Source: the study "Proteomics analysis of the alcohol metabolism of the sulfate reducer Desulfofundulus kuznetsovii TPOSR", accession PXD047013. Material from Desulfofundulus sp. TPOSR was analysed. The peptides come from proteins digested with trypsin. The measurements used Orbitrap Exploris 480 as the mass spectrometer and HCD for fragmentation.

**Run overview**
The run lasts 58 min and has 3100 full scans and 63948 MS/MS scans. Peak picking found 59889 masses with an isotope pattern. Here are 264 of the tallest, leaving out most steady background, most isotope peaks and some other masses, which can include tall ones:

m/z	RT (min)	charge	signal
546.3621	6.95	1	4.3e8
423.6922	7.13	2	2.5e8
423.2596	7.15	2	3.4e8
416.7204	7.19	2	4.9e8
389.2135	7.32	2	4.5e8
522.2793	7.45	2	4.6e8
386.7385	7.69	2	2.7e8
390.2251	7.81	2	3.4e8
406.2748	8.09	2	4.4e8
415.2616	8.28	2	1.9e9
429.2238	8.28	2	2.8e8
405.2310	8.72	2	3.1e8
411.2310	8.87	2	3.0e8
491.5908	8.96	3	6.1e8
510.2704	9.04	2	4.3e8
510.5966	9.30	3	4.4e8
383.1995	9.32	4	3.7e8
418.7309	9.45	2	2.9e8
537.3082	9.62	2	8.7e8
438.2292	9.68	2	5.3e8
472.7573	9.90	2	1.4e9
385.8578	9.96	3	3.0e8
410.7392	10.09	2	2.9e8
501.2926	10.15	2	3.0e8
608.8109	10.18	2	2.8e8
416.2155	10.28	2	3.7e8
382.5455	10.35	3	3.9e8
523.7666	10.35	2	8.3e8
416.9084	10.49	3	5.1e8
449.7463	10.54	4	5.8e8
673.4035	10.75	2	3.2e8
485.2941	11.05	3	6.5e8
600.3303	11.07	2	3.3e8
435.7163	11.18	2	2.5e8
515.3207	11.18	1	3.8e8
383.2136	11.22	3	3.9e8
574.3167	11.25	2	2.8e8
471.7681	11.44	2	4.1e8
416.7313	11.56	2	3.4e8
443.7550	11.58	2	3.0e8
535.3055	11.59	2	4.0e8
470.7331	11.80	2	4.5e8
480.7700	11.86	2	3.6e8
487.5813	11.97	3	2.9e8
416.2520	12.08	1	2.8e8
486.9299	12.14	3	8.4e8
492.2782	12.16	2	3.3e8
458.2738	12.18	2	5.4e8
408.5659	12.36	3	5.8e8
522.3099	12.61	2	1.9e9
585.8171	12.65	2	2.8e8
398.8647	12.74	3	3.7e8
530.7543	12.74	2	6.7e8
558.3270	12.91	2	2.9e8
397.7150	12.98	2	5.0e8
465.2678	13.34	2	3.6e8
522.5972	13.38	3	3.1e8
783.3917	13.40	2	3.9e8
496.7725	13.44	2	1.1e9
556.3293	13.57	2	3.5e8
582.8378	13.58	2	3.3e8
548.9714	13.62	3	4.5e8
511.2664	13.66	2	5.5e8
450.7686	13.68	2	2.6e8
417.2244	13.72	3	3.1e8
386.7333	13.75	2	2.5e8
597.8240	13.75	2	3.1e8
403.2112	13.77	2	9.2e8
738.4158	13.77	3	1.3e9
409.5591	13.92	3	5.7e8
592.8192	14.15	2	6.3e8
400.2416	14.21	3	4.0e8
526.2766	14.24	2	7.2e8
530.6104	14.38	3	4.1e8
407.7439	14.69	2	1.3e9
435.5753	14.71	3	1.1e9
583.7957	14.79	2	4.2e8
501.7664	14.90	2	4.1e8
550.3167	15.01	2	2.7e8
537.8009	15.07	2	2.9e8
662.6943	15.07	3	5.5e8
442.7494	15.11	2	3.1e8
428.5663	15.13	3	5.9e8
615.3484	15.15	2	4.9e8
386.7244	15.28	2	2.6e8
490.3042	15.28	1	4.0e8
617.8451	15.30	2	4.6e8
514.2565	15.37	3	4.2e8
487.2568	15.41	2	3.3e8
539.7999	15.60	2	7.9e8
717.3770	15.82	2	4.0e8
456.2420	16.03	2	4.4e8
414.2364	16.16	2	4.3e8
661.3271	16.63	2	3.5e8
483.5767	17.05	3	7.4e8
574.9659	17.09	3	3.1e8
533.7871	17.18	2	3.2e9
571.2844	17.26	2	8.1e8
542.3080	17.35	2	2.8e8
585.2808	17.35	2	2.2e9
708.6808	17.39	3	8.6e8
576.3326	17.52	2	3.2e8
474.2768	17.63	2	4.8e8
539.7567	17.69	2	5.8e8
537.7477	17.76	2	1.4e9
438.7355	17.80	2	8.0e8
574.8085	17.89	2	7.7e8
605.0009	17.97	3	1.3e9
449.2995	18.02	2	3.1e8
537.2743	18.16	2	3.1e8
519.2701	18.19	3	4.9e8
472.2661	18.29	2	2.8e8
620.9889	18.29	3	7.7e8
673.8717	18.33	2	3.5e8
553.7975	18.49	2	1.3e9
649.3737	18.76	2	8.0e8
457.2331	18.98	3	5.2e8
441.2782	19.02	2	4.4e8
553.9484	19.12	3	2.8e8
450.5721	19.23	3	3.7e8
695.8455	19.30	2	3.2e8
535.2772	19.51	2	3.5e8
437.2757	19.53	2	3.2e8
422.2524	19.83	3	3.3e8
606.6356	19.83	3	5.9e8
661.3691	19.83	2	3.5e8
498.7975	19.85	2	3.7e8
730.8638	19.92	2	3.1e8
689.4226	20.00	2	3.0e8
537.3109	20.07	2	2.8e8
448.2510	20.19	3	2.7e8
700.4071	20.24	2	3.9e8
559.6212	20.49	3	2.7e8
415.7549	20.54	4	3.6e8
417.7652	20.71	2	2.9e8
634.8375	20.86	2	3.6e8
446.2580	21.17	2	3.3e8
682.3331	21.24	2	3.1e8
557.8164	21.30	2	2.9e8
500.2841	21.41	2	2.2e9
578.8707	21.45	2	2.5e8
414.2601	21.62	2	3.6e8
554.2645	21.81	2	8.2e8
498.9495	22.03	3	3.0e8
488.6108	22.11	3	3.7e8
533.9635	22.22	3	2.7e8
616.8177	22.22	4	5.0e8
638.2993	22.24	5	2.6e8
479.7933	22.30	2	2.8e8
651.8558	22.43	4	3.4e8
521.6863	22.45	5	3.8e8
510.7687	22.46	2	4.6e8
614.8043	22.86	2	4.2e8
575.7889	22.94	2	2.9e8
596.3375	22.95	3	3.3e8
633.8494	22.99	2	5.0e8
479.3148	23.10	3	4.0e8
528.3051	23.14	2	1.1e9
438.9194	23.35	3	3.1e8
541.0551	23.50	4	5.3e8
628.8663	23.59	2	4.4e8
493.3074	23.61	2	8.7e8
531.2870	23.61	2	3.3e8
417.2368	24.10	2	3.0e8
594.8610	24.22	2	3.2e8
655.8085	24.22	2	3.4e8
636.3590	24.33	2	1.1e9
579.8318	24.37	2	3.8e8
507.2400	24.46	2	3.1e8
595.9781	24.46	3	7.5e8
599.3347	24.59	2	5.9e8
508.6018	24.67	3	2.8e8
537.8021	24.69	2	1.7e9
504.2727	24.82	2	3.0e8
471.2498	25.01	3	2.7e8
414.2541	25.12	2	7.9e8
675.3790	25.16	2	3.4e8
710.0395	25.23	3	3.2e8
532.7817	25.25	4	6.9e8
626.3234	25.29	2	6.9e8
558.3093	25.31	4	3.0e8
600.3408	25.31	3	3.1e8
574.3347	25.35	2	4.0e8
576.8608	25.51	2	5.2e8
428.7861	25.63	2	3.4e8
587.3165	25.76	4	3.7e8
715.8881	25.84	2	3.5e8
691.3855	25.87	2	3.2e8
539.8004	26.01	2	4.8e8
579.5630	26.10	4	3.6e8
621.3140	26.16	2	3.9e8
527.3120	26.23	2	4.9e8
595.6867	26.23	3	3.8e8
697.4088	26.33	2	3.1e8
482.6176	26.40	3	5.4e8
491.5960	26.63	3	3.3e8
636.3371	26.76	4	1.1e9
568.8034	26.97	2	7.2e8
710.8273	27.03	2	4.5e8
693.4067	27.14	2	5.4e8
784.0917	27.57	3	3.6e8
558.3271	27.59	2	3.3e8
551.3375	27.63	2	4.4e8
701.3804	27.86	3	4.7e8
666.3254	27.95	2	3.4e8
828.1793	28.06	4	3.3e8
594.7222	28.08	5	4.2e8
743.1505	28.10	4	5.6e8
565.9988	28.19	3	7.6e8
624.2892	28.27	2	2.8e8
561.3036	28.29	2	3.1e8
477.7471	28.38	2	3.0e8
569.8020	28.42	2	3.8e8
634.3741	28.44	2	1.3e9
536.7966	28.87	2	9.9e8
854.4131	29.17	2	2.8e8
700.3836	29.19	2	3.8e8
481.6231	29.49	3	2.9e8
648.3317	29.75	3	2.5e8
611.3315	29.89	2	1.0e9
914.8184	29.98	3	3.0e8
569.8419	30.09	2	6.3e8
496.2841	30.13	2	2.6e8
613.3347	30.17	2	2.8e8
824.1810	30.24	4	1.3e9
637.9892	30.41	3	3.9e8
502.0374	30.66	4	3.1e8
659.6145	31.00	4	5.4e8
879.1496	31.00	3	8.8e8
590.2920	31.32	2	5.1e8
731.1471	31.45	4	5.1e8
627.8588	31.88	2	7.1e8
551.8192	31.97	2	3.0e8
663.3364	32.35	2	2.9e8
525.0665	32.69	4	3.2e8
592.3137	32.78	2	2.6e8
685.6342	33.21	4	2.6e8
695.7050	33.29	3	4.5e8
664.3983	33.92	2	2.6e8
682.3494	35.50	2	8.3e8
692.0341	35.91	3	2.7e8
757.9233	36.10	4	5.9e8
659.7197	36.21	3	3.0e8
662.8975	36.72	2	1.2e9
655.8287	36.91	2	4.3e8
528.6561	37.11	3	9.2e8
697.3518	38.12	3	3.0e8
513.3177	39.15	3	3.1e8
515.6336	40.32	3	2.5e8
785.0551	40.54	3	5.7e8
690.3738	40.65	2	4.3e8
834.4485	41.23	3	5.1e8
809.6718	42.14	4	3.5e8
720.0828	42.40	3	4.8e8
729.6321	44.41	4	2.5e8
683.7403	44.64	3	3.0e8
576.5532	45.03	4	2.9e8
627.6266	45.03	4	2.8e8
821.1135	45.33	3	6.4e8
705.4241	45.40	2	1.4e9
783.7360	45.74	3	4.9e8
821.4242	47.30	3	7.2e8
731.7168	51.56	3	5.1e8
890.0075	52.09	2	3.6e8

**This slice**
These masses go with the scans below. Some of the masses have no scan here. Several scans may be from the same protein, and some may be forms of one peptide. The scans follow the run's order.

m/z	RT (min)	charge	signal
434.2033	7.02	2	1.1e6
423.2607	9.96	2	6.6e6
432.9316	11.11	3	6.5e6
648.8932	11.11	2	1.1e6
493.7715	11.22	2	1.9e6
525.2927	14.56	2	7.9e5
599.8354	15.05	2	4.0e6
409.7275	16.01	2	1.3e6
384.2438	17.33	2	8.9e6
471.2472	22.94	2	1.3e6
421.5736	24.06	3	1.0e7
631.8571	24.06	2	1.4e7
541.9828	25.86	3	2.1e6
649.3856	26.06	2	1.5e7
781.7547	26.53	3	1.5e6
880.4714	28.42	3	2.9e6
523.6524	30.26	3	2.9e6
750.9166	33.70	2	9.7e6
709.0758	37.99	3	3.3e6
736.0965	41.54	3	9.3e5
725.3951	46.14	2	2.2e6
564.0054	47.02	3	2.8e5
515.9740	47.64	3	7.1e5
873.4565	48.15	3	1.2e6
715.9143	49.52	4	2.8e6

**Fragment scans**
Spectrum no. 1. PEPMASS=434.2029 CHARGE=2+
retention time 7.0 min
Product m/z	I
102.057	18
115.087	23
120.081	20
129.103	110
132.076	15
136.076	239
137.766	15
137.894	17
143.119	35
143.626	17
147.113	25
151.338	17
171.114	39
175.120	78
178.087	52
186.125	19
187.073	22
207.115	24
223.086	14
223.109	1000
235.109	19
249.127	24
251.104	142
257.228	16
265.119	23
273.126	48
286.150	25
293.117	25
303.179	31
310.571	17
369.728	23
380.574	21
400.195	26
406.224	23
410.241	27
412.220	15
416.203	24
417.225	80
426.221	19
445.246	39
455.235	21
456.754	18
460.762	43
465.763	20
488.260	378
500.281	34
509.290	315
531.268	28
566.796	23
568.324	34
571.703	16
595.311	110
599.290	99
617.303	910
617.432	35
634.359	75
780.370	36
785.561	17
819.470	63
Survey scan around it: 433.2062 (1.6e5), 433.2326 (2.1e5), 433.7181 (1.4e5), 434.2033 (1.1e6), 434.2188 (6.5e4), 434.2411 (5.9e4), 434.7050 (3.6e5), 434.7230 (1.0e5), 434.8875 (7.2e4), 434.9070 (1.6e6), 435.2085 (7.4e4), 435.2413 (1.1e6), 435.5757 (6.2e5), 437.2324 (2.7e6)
Candidates:
1) SYEANQR 0.99
Labelled peaks: 102.057 immonium E, 136.076 immonium Y, 175.120 y1, 223.109 a2, 251.104 b2, 265.119 int(YE-CO), 286.150 y2-NH3, 293.117 int(YE), 303.179 y2, 400.195 y3-NH3, 417.225 y3, 488.260 y4, 599.290 y5-H2O, 617.303 y5, 780.370 y6

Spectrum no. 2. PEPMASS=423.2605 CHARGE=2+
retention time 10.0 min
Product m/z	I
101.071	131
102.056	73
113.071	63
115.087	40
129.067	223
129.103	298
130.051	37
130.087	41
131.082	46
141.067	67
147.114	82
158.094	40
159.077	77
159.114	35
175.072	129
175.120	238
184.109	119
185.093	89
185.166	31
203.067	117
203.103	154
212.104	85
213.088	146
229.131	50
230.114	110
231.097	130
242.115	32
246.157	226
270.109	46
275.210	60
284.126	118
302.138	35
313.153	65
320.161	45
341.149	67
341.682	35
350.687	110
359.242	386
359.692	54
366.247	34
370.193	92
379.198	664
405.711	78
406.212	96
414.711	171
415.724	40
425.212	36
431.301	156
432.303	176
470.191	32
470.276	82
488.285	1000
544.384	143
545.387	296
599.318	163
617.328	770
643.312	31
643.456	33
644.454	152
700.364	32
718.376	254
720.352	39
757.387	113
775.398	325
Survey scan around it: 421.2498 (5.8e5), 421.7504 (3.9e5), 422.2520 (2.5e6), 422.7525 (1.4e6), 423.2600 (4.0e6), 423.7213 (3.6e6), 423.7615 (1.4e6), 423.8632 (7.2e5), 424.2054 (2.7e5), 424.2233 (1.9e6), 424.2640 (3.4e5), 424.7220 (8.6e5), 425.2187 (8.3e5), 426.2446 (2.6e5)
Candidates:
1) DSVIGVKK 0.90
Labelled peaks: 129.103 y1-H2O, 130.087 y1-NH3, 147.114 y1, 175.072 a2, 203.067 b2, 275.210 y2, 284.126 b3-H2O, 302.138 b3, 431.301 y4, 544.384 y5, 643.456 y6

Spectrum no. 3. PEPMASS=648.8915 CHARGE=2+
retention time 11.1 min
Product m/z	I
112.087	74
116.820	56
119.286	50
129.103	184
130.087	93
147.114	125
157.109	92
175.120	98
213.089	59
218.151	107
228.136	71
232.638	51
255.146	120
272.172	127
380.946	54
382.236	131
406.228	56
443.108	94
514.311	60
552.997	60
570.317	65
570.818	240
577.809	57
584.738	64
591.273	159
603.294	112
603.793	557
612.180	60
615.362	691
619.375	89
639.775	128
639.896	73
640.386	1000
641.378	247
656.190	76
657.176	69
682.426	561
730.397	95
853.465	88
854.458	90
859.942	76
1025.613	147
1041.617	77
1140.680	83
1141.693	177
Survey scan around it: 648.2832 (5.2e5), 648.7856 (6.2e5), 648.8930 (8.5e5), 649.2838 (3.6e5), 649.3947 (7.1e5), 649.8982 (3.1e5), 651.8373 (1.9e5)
Candidates:
1) RVVLVDTKNPR 0.99
Labelled peaks: 112.087 immonium R-NH3, 157.109 y1-H2O, 175.120 y1, 255.146 y2-NH3, 272.172 y2, 406.228 y7-H2O^2+, 514.311 y4, 615.362 y5, 639.896 prec-H2O^2+, 640.386 prec-NH3^2+, 682.426 b6, 730.397 y6, 1025.613 b9, 1041.617 y9, 1140.680 y10

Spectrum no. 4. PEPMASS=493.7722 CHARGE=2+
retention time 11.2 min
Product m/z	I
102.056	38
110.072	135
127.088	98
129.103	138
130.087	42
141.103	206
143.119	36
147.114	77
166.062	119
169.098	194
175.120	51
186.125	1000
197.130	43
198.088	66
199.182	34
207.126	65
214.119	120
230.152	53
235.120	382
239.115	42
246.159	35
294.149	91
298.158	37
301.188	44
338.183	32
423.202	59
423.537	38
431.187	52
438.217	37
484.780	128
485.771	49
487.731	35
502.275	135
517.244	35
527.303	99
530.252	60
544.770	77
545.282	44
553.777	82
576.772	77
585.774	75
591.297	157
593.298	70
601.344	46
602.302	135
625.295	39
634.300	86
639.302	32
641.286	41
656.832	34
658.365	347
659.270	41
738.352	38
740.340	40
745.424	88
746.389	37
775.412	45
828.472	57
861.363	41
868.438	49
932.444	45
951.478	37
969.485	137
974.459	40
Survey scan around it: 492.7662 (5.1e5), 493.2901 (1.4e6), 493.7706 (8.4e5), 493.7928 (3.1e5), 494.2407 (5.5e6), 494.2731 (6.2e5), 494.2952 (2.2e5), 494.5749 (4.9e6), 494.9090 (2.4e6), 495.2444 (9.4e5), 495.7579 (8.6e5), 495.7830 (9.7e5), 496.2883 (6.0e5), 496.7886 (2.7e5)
Candidates:
1) ASGLGVQQAR 0.90
Labelled peaks: 175.120 y1, 198.088 b3-H2O, 246.159 y2, 502.275 y4, 601.344 y5, 658.365 y6, 828.472 y8

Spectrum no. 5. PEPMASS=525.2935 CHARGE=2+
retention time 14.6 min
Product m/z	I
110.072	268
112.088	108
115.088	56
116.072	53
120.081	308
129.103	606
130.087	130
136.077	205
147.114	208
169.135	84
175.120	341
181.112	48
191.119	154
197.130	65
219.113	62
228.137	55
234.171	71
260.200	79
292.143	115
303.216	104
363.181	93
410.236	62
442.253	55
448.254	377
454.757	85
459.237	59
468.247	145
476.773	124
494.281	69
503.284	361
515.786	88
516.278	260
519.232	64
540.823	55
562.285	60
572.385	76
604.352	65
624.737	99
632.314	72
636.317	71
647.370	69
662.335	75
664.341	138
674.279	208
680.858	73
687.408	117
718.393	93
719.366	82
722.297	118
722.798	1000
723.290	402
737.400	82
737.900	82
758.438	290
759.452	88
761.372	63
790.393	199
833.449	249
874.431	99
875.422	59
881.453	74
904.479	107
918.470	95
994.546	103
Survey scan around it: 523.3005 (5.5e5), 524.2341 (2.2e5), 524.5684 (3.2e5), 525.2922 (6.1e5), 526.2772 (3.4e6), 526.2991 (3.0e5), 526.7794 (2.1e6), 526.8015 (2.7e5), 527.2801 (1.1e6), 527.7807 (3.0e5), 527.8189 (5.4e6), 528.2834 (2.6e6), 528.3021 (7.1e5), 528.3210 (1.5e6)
Candidates:
1) PGHADLAGALK 0.99
Labelled peaks: 110.072 immonium H, 129.103 y1-H2O, 130.087 y1-NH3, 147.114 y1, 260.200 y2, 292.143 b3, 363.181 b4, 448.254 y9^2+, 468.247 y10-NH3^2+, 476.773 y10^2+, 516.278 prec-H2O^2+, 572.385 y6, 662.335 b7, 687.408 y7, 719.366 b8, 758.438 y8, 790.393 b9

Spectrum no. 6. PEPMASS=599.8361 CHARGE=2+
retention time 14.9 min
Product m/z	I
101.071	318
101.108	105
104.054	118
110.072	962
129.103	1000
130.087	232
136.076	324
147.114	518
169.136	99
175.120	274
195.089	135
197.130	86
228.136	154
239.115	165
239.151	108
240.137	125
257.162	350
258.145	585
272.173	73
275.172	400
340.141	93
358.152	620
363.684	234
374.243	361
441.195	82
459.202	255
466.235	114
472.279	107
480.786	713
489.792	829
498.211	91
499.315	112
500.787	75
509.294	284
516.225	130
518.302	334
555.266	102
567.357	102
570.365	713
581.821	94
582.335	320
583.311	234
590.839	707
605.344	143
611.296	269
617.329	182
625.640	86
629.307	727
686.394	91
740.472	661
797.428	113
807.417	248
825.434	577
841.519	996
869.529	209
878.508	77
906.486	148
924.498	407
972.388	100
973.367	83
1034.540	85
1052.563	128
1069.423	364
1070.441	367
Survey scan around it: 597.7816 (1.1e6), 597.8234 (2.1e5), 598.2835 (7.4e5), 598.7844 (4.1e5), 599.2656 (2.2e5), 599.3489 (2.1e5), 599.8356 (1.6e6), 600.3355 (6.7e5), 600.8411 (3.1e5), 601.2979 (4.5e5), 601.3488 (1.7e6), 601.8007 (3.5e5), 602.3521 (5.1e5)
Candidates:
1) YGHTGLPVVQK 0.99
Labelled peaks: 101.071 immonium Q, 101.108 immonium K, 110.072 immonium H, 129.103 y1-H2O, 130.087 y1-NH3, 136.076 immonium Y, 147.114 y1, 169.136 int(PV-CO), 195.089 int(GH), 197.130 int(PV), 228.136 int(VQ), 239.115 int(HT), 257.162 y2-H2O, 258.145 y2-NH3, 275.172 y2, 340.141 b3-H2O, 358.152 b3, 363.684 b7^2+, 374.243 y3, 441.195 b4-H2O, 459.202 b4, 480.786 y9-H2O^2+, 489.792 y9^2+, 498.211 b5-H2O, 509.294 y10-H2O^2+, 516.225 b5, 518.302 y10^2+, 570.365 y5, 590.839 prec-H2O^2+, 611.296 b6-H2O, 629.307 b6, 740.472 y7, 807.417 b8-H2O, 825.434 b8, 841.519 y8, 906.486 b9-H2O, 924.498 b9, 1034.540 b10-H2O, 1052.563 b10

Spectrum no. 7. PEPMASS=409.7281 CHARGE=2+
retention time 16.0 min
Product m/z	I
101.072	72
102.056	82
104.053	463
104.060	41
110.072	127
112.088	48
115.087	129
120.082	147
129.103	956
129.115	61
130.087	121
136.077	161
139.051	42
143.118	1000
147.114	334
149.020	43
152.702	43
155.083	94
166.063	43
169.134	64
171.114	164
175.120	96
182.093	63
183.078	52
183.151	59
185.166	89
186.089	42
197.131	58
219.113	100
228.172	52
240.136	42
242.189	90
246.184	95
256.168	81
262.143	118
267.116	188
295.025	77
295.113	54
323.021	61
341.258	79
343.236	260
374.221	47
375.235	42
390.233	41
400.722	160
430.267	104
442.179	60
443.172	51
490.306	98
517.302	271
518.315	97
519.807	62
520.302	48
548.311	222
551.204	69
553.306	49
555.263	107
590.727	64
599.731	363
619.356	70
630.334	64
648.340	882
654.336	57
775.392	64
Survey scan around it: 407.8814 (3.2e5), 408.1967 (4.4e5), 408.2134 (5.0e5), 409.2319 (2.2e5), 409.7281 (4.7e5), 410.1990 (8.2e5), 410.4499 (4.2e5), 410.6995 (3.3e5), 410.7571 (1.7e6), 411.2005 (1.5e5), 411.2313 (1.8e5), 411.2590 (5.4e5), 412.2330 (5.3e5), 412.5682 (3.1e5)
Candidates:
1) GIMSSPVK 0.99
Labelled peaks: 104.053 immonium M, 129.103 y1-H2O, 130.087 y1-NH3, 143.118 a2, 147.114 y1, 169.134 int(PV-CO), 171.114 b2, 197.131 int(PV), 228.172 y2-H2O, 246.184 y2, 343.236 y3, 400.722 prec-H2O^2+, 430.267 y4, 517.302 y5, 555.263 b6-H2O, 630.334 y6-H2O, 648.340 y6, 654.336 b7-H2O

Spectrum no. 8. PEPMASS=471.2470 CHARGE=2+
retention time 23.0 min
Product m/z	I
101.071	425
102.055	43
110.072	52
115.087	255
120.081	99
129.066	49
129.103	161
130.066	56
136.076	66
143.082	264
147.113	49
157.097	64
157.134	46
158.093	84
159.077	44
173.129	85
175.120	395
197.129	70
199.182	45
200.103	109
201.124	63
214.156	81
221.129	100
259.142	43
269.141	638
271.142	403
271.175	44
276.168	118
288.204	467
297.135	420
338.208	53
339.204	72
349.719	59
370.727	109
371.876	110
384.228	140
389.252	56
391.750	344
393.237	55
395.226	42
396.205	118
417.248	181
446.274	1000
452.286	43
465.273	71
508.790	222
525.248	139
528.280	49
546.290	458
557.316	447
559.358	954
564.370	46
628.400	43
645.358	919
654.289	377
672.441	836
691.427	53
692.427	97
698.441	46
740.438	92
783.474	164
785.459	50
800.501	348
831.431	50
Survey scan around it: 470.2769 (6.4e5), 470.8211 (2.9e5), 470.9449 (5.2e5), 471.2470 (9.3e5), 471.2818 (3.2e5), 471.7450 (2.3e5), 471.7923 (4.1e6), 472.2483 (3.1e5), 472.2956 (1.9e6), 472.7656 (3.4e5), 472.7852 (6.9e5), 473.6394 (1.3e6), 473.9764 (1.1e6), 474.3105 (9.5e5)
Candidates:
1) [Gln->pyro-Glu]-QRQEEIR 0.50
Labelled peaks: 101.071 immonium Q, 102.055 immonium E, 158.093 y1-NH3, 175.120 y1, 271.175 y2-NH3, 288.204 y2, 396.205 b3, 417.248 y3, 525.248 b4, 528.280 y4-H2O, 546.290 y4, 654.289 b5
Probable second peptide in the scan: AAQLLGITR [z=2] - 143.082 b2, 271.142 b3, 276.168 y2, 384.228 b4, 389.252 y3, 446.274 y4, 559.358 y5, 672.441 y6, 800.501 y7

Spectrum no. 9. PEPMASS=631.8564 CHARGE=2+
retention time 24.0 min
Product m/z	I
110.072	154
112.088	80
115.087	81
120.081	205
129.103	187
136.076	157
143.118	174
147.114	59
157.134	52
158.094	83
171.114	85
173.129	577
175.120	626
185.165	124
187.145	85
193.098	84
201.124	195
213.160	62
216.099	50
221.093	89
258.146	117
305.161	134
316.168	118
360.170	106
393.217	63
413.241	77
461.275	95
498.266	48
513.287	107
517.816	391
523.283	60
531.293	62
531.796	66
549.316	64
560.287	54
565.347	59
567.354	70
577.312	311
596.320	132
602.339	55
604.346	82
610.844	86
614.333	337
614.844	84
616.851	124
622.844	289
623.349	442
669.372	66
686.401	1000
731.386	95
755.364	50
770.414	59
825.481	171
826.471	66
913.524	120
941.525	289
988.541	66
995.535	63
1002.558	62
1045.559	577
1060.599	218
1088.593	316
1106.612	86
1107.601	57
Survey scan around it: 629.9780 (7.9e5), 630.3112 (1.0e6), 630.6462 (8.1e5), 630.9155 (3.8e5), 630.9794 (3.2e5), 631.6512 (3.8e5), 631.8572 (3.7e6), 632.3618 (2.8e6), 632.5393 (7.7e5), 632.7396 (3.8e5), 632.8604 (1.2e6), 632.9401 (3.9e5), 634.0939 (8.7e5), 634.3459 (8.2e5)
Candidates:
1) SLGYRPGPIFR 0.99
Labelled peaks: 112.088 immonium R-NH3, 120.081 immonium F, 136.076 immonium Y, 143.118 int(LG-CO), 158.094 y1-NH3, 171.114 int(LG), 173.129 a2, 175.120 y1, 193.098 int(GY-CO), 201.124 b2, 221.093 int(GY), 258.146 b3, 305.161 y2-NH3, 413.241 y7-NH3^2+, 523.283 y9-NH3^2+, 531.796 y9^2+, 549.316 a5, 560.287 b5-NH3, 577.312 b5, 623.349 prec-NH3^2+, 669.372 y6-NH3, 686.401 y6, 731.386 b7, 825.481 y7-NH3, 913.524 a9, 941.525 b9, 988.541 y8-NH3, 1045.559 y9-NH3, 1060.599 a10, 1088.593 b10

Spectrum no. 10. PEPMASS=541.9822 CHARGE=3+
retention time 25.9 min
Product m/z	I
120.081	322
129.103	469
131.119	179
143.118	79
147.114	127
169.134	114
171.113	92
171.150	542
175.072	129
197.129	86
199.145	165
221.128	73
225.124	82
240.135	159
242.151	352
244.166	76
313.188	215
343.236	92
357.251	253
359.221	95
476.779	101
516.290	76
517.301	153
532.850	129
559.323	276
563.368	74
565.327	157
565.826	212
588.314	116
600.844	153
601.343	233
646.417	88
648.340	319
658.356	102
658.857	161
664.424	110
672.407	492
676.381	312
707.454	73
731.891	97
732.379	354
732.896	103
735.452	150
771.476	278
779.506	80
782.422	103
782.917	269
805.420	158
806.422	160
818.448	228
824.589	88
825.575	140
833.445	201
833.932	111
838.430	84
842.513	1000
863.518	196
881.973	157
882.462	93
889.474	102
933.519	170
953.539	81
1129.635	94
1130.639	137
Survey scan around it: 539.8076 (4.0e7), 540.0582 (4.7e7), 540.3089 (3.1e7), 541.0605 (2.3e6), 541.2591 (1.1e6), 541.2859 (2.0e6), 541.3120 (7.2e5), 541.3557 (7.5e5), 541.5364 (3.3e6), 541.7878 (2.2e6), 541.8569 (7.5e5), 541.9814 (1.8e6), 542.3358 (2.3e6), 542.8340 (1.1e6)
Compared with scan 7, the neutral mass is about 805.48 Da heavier. Shared peaks include scan 7's y1, y3, y5 and y6.
Candidates:
1) VRPPLTAAGIMSSPVK 0.99
Labelled peaks: 120.081 b2-NH3^2+, 129.103 y1-H2O, 147.114 y1, 343.236 y3, 359.221 b7-H2O^2+, 517.301 y5, 563.368 b5, 648.340 y6, 664.424 b6, 676.381 y14-NH3^2+, 735.452 b7, 818.448 y8, 863.518 b9, 889.474 y9
Probable second peptide in the scan: LQAVLSISPR [z=2] - 242.151 b2, 313.188 b3, 559.323 y5, 672.407 y6, 771.476 y7, 842.513 y8

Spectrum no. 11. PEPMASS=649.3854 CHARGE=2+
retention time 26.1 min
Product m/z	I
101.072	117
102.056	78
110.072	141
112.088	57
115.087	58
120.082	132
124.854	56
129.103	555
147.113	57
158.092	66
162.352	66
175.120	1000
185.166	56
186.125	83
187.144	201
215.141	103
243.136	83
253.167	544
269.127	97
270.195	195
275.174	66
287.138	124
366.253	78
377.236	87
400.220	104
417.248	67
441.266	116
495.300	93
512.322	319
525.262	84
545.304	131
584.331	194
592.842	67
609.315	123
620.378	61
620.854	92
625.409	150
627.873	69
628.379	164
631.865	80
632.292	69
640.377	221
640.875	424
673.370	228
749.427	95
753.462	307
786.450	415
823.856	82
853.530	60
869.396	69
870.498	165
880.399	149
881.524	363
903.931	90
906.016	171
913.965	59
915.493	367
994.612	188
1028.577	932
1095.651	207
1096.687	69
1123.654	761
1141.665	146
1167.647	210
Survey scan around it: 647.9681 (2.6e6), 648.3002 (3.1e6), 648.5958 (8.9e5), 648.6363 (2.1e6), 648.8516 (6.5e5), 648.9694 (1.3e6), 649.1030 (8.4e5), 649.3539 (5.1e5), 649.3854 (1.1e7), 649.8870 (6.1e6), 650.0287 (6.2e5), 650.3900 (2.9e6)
Candidates:
1) IRLELQQLER 0.99
Labelled peaks: 101.072 immonium Q, 102.056 immonium E, 112.088 immonium R-NH3, 158.092 y1-NH3, 175.120 y1, 215.141 int(LE-CO), 243.136 int(LE), 253.167 b2-NH3, 270.195 b2, 287.138 y2-NH3, 366.253 b3-NH3, 377.236 b6^2+, 400.220 y3-NH3, 417.248 y3, 441.266 b7^2+, 495.300 b4-NH3, 512.322 b4, 545.304 y4, 584.331 y9-NH3^2+, 592.842 y9^2+, 625.409 b5, 640.377 prec-H2O^2+, 640.875 prec-NH3^2+, 673.370 y5, 753.462 b6, 786.450 y6, 853.530 a7, 881.524 b7, 915.493 y7, 994.612 b8, 1028.577 y8, 1095.651 a9, 1123.654 b9, 1167.647 y9-NH3

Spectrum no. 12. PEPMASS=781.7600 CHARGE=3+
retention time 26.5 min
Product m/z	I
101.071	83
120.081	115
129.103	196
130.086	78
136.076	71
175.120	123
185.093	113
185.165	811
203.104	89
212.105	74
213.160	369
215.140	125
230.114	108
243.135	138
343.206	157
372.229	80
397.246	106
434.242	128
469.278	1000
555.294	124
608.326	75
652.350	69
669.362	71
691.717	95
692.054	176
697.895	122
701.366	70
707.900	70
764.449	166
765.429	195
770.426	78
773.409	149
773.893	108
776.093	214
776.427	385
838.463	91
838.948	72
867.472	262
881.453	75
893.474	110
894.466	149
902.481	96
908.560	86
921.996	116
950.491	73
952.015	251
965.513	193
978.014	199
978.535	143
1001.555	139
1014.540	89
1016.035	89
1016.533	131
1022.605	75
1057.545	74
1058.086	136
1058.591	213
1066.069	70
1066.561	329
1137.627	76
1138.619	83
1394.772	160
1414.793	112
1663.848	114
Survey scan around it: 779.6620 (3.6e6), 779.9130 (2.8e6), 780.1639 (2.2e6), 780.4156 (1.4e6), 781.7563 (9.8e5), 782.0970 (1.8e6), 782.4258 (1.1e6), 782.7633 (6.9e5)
Candidates:
1) VITTSGEELYIDNPTKIPPAGK 0.90
Labelled peaks: 129.103 y1-H2O, 130.086 y1-NH3, 136.076 immonium Y, 185.165 a2, 213.160 b2, 372.229 y4, 397.246 b4-H2O, 469.278 y5, 881.453 b16^2+, 908.560 y9, 978.014 b18-NH3^2+, 1022.605 y10, 1057.545 y20-NH3^2+, 1137.627 y11

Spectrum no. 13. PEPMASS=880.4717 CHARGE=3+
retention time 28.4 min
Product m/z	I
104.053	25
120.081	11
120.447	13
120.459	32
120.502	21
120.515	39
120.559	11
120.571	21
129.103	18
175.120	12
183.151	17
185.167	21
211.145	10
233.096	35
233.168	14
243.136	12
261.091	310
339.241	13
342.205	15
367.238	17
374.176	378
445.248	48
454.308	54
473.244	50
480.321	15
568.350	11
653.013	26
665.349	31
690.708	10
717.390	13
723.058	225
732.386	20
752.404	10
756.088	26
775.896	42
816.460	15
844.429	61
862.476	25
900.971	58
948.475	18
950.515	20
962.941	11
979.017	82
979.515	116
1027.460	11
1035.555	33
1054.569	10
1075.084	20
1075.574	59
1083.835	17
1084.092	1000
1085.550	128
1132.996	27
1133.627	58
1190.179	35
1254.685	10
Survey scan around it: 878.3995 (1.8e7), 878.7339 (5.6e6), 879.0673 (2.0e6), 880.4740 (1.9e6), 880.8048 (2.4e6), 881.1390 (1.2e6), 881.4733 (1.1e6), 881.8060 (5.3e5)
Candidates: no reliable match

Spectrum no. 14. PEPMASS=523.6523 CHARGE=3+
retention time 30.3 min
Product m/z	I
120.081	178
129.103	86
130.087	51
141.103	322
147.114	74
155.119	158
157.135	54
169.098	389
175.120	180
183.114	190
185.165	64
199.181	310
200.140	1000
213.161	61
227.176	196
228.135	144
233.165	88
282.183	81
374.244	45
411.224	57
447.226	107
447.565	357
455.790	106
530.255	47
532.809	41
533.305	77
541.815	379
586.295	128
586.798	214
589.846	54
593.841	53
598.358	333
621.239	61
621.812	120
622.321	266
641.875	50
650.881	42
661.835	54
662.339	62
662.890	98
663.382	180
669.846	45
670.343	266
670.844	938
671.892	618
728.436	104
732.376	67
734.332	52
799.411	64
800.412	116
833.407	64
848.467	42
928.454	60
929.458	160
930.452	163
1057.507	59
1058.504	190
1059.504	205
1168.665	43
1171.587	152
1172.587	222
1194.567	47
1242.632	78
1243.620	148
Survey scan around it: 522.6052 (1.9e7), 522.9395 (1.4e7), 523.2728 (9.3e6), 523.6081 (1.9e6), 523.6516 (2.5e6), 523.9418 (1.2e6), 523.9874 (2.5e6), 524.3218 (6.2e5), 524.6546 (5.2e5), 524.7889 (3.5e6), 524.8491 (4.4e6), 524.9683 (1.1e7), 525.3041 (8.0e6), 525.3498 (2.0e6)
Candidates:
1) LLFIGDIVGRPGRR 0.90
Labelled peaks: 120.081 immonium F, 175.120 y1, 199.181 a2, 227.176 b2, 374.244 b3, 455.790 y8^2+, 532.809 y10-H2O^2+, 533.305 y10-NH3^2+, 541.815 y10^2+, 589.846 y11-NH3^2+, 598.358 y11^2+, 662.890 y12-H2O^2+, 663.382 y12-NH3^2+, 671.892 y12^2+, 728.436 y13^2+

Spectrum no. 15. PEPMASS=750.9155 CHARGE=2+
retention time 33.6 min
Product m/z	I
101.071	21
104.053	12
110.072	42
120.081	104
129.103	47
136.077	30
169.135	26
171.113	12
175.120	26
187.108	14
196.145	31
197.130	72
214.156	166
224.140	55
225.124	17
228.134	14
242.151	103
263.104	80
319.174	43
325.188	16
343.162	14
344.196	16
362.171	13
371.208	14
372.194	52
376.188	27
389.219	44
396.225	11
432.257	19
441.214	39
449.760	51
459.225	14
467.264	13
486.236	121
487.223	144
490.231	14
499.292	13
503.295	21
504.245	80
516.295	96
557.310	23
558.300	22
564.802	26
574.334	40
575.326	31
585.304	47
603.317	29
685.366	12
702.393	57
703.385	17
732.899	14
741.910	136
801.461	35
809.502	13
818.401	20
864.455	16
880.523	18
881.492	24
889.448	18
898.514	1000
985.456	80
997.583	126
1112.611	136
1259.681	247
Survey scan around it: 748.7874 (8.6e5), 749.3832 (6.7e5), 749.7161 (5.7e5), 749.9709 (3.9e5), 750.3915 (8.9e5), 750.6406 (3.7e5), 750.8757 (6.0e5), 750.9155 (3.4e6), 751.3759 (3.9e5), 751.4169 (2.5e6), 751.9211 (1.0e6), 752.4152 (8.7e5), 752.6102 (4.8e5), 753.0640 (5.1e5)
Candidates:
1) QLFDVPVQAAIGSR 0.99
Labelled peaks: 101.071 a1, 120.081 immonium F, 169.135 int(VP-CO), 171.113 int(IG), 175.120 y1, 197.130 int(VP), 214.156 a2, 224.140 b2-H2O, 225.124 b2-NH3, 228.134 int(VQ), 242.151 b2, 263.104 int(FD), 319.174 y3, 325.188 int(PVQ), 362.171 int(FDV), 371.208 b3-H2O, 372.194 b3-NH3, 376.188 int(LFD), 389.219 b3, 396.225 int(PVQA), 432.257 y4, 449.760 y9^2+, 459.225 int(FDVP), 467.264 int(PVQAA), 486.236 b4-H2O, 487.223 b4-NH3, 499.292 y10^2+, 503.295 y5, 504.245 b4, 557.310 y6-NH3, 574.334 y6, 585.304 b5-H2O, 603.317 b5, 685.366 y7-NH3, 702.393 y7, 741.910 prec-H2O^2+, 801.461 y8, 881.492 y9-NH3, 898.514 y9, 997.583 y10, 1112.611 y11, 1259.681 y12

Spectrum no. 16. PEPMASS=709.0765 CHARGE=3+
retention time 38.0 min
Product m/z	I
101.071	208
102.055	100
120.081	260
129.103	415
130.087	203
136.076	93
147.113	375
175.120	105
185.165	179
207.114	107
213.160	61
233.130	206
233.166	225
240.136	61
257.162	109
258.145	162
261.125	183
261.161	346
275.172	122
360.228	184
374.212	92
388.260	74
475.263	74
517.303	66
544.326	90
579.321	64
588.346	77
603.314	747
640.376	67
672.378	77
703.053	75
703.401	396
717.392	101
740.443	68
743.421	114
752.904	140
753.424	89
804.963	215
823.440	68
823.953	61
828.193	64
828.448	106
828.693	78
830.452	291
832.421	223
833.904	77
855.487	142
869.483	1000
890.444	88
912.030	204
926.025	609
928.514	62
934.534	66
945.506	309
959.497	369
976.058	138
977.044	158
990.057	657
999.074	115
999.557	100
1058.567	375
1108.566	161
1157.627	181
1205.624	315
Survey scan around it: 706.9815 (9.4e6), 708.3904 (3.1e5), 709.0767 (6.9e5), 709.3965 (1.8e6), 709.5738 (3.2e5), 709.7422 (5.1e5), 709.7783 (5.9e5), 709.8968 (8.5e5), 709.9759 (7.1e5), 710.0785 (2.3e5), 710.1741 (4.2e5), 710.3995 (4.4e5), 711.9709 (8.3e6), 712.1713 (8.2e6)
Candidates:
1) IRLELQQLERLSEELQK 0.90
Labelled peaks: 101.071 immonium Q, 102.055 immonium E, 129.103 y1-H2O, 130.087 y1-NH3, 147.113 y1, 257.162 y2-H2O, 258.145 y2-NH3, 275.172 y2, 388.260 y3, 517.303 y4, 640.376 b10^2+, 703.401 prec-NH3^3+, 740.443 b12^2+, 804.963 b13^2+, 828.448 y7-H2O, 869.483 b14^2+, 926.025 b15^2+, 928.514 y15^2+, 990.057 b16^2+
Probable second peptide in the scan: VIPYLDELTAGAR [z=2] - 175.120 y1, 213.160 b2, 475.263 y5, 588.346 y6, 717.392 y7, 832.421 y8, 945.506 y9, 1108.566 y10, 1205.624 y11

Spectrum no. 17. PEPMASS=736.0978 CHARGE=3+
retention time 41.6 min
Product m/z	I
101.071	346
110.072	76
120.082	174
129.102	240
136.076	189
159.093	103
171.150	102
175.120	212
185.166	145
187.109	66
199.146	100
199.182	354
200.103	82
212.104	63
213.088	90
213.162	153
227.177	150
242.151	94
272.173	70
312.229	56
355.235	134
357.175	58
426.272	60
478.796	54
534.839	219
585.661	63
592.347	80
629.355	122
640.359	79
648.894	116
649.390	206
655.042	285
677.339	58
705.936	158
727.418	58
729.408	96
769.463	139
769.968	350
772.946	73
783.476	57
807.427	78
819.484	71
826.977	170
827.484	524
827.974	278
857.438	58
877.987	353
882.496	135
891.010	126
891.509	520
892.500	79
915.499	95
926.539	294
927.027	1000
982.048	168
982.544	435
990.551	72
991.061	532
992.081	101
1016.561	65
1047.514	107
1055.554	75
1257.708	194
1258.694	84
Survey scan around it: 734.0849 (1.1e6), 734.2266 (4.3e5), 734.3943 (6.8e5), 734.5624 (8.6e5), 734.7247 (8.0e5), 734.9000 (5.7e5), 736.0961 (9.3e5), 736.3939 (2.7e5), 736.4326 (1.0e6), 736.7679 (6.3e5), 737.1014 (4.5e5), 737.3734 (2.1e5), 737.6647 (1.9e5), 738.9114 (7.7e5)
Candidates:
1) ILQAQDQLLDLAVNRVGALR 0.90
Labelled peaks: 101.071 immonium Q, 175.120 y1, 199.182 a2, 227.177 b2, 242.151 int(GAL), 355.235 b3, 357.175 int(DQL), 426.272 b4, 534.839 y10^2+, 592.347 y11^2+, 648.894 y12^2+, 769.463 y14^2+, 826.977 y15^2+, 882.496 y16-NH3^2+, 891.010 y16^2+, 892.500 b8-H2O, 915.499 b17-H2O^2+, 926.539 y17^2+, 982.048 y18-NH3^2+, 990.551 y18^2+, 1016.561 b19^2+

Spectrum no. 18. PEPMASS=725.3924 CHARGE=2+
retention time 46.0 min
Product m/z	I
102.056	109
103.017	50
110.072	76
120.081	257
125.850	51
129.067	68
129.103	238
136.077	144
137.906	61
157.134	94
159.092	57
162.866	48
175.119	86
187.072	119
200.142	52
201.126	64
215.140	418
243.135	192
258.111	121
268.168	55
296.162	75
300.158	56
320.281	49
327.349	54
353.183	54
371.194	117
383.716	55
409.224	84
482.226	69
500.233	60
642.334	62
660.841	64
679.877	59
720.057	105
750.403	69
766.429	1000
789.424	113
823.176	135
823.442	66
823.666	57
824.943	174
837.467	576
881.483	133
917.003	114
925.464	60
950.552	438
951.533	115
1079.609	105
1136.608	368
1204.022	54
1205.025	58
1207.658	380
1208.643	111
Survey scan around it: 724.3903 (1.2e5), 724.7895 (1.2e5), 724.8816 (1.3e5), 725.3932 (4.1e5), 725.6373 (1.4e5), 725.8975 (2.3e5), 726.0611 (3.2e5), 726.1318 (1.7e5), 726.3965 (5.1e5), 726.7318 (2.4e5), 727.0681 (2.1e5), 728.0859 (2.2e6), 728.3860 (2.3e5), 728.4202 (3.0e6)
Candidates:
1) ELAGELAPFLSFR 0.99
Labelled peaks: 102.056 a1, 120.081 immonium F, 129.067 int(AG), 175.119 y1, 187.072 int(GE), 201.126 int(LS), 215.140 a2, 243.135 b2, 258.111 int(AGE), 296.162 b3-H2O, 300.158 int(GEL), 353.183 b4-H2O, 371.194 b4, 383.716 y6^2+, 409.224 y3, 482.226 b5-H2O, 500.233 b5, 766.429 y6, 837.467 y7, 950.552 y8, 1079.609 y9, 1136.608 y10, 1207.658 y11

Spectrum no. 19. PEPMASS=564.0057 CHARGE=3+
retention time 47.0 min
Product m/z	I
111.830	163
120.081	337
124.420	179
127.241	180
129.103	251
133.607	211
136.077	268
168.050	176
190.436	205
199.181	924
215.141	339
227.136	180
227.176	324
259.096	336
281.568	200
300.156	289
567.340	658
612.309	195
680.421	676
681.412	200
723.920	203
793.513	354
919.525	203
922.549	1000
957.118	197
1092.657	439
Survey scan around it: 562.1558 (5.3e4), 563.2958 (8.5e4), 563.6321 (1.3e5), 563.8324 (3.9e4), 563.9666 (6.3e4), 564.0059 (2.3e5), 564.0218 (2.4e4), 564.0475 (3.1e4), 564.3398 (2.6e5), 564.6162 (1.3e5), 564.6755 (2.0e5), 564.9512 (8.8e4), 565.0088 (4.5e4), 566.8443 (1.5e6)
Candidates:
1) LLEELGIEIIGHVVR 0.90
Labelled peaks: 199.181 a2, 227.176 b2, 259.096 int(EE), 300.156 int(ELG), 567.340 y5, 680.421 y6, 793.513 y7, 922.549 y8, 1092.657 y10

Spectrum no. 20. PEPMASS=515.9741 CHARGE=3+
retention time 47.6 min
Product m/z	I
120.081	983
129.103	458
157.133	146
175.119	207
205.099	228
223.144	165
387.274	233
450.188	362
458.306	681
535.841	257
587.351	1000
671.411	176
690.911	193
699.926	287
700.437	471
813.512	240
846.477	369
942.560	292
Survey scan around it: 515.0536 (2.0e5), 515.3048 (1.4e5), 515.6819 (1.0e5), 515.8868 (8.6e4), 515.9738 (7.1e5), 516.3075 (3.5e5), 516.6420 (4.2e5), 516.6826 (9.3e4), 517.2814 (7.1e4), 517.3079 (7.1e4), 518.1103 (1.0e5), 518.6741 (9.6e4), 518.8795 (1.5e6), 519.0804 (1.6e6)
Candidates:
1) FGTGIKELLEAIVR 0.99
Labelled peaks: 120.081 immonium F, 175.119 y1, 205.099 b2, 387.274 y3, 458.306 y4, 535.841 y9^2+, 587.351 y5, 671.411 y12^2+, 690.911 y13-H2O^2+, 699.926 y13^2+, 700.437 y6, 813.512 y7, 846.477 b8, 942.560 y8

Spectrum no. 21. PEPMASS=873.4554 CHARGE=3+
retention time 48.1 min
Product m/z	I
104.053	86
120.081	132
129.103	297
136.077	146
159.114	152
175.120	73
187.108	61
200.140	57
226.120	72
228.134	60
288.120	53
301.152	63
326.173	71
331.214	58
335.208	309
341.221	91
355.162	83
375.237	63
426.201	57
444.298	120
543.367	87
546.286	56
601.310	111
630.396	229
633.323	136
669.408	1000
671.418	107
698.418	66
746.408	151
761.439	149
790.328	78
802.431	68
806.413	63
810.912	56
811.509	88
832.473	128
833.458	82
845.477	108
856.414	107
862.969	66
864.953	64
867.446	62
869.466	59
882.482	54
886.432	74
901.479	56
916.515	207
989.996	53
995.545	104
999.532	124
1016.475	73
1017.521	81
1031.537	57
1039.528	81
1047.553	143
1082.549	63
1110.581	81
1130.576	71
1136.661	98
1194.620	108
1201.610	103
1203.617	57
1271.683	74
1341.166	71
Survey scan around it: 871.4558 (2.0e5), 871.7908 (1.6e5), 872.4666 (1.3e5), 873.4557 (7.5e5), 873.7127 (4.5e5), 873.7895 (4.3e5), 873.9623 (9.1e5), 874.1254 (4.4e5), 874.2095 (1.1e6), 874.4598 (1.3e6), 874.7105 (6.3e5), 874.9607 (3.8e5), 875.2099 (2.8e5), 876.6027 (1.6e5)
Candidates:
1) MKQVGNVEIPQEAFMAVLSIEER 0.90
Labelled peaks: 104.053 immonium M, 120.081 immonium F, 175.120 y1, 355.162 int(PQE), 426.201 int(PQEA), 546.286 y4, 633.323 y5, 746.408 y6, 845.477 y7, 867.446 prec-H2O^3+, 916.515 y8, 999.532 b9, 1047.553 y9, 1194.620 y10

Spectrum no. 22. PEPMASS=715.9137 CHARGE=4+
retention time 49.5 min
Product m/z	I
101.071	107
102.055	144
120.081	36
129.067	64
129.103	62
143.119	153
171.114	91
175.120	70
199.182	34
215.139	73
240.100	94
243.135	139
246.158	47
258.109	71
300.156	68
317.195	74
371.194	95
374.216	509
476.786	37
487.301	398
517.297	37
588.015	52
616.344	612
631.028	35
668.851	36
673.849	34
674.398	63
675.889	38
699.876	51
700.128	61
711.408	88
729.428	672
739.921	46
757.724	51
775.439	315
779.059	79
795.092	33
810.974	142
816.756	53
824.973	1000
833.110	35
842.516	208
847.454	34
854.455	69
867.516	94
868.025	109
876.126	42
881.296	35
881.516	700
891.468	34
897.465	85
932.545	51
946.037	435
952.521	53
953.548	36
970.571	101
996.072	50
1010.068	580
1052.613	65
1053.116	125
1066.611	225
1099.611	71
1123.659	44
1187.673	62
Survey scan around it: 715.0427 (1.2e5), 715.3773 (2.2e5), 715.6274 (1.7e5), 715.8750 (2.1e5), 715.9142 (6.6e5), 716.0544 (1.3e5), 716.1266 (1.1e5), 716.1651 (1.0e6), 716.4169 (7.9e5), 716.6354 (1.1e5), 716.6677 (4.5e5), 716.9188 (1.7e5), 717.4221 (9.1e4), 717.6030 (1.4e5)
Candidates: not identified

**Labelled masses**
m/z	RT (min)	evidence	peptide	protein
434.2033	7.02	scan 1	SYEANQR	Flagellar basal-body rod protein FlgG (A0A1M6FVE1)
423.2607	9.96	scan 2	DSVIGVKK	TIGR00282 family metallophosphoesterase (A0A1M6B8Y6)
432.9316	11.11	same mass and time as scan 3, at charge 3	RVVLVDTKNPR	tRNA nucleotidyltransferase (CCA-adding enzyme) (A0A1M6HEQ0)
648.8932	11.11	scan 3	RVVLVDTKNPR	tRNA nucleotidyltransferase (CCA-adding enzyme) (A0A1M6HEQ0)
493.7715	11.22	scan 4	ASGLGVQQAR	Flagellar basal-body rod protein FlgG (A0A1M6FVE1)
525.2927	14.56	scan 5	PGHADLAGALK	aroC
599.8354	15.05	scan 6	YGHTGLPVVQK	tRNA nucleotidyltransferase (CCA-adding enzyme) (A0A1M6HEQ0)
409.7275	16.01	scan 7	GIMSSPVK	tRNA nucleotidyltransferase (CCA-adding enzyme) (A0A1M6HEQ0)
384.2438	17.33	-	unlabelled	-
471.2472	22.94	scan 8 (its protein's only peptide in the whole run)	[Gln->pyro-Glu]-QRQEEIR (uncertain)	Uncharacterized protein (A0A6N7ISH4), if the peptide is right (rests on one peptide)
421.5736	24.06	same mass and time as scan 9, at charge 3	SLGYRPGPIFR	tRNA nucleotidyltransferase (CCA-adding enzyme) (A0A1M6HEQ0)
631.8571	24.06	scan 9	SLGYRPGPIFR	tRNA nucleotidyltransferase (CCA-adding enzyme) (A0A1M6HEQ0)
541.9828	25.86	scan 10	VRPPLTAAGIMSSPVK	tRNA nucleotidyltransferase (CCA-adding enzyme) (A0A1M6HEQ0)
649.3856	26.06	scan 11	IRLELQQLER	HepT-like domain-containing protein (A0A1M6HQP1)
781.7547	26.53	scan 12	VITTSGEELYIDNPTKIPPAGK	lepA
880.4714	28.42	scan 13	unlabelled	-
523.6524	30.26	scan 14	LLFIGDIVGRPGRR	TIGR00282 family metallophosphoesterase (A0A1M6B8Y6)
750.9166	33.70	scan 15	QLFDVPVQAAIGSR	lepA
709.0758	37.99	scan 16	IRLELQQLERLSEELQK	HepT-like domain-containing protein (A0A1M6HQP1)
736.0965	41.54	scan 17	ILQAQDQLLDLAVNRVGALR	Flagellar basal-body rod protein FlgG (A0A1M6FVE1)
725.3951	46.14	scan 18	ELAGELAPFLSFR	HepT-like domain-containing protein (A0A1M6HQP1)
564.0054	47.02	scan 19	LLEELGIEIIGHVVR	aroC
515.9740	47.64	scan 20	FGTGIKELLEAIVR	lepA
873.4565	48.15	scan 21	MKQVGNVEIPQEAFMAVLSIEER	lepA
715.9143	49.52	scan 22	unlabelled	-

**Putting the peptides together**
- Scans 1, 4 and 17: 3 peptides of Flagellar basal-body rod protein FlgG (SAMN02745219_01564, A0A1M6FVE1, Desulfofundulus thermosubterraneus). These scans cover residues 9-18 and 230-256 of its 256 residues.
- Scans 2 and 14: 2 peptides of TIGR00282 family metallophosphoesterase (SAMN02745219_00351, A0A1M6B8Y6, Desulfofundulus thermosubterraneus). These scans cover residues 3-16 and 204-211 of its 259 residues.
- Scans 3, 6, 7, 9 and 10: 5 peptides of tRNA nucleotidyltransferase (CCA-adding enzyme) (SAMN02745219_01993, A0A1M6HEQ0, Desulfofundulus thermosubterraneus). These scans cover residues 66-76, 304-319, 337-347 and 829-839 of its 878 residues.
- Scans 5 and 19: 2 peptides of Chorismate synthase (aroC, A0A1M6GF16, Desulfofundulus thermosubterraneus). These scans cover residues 107-117 and 148-162 of its 449 residues.
- Scans 11, 16 and 18: 3 peptides of HepT-like domain-containing protein (SAMN02745219_02083, A0A1M6HQP1, Desulfofundulus thermosubterraneus). These scans cover residues 13-29 and 103-115 of its 173 residues.
- Scans 12, 15, 20 and 21: 4 peptides of Elongation factor 4 (lepA, A0A1M6ABP5, Desulfofundulus thermosubterraneus). These scans cover residues 167-180, 376-397, 525-538 and 578-600 of its 600 residues.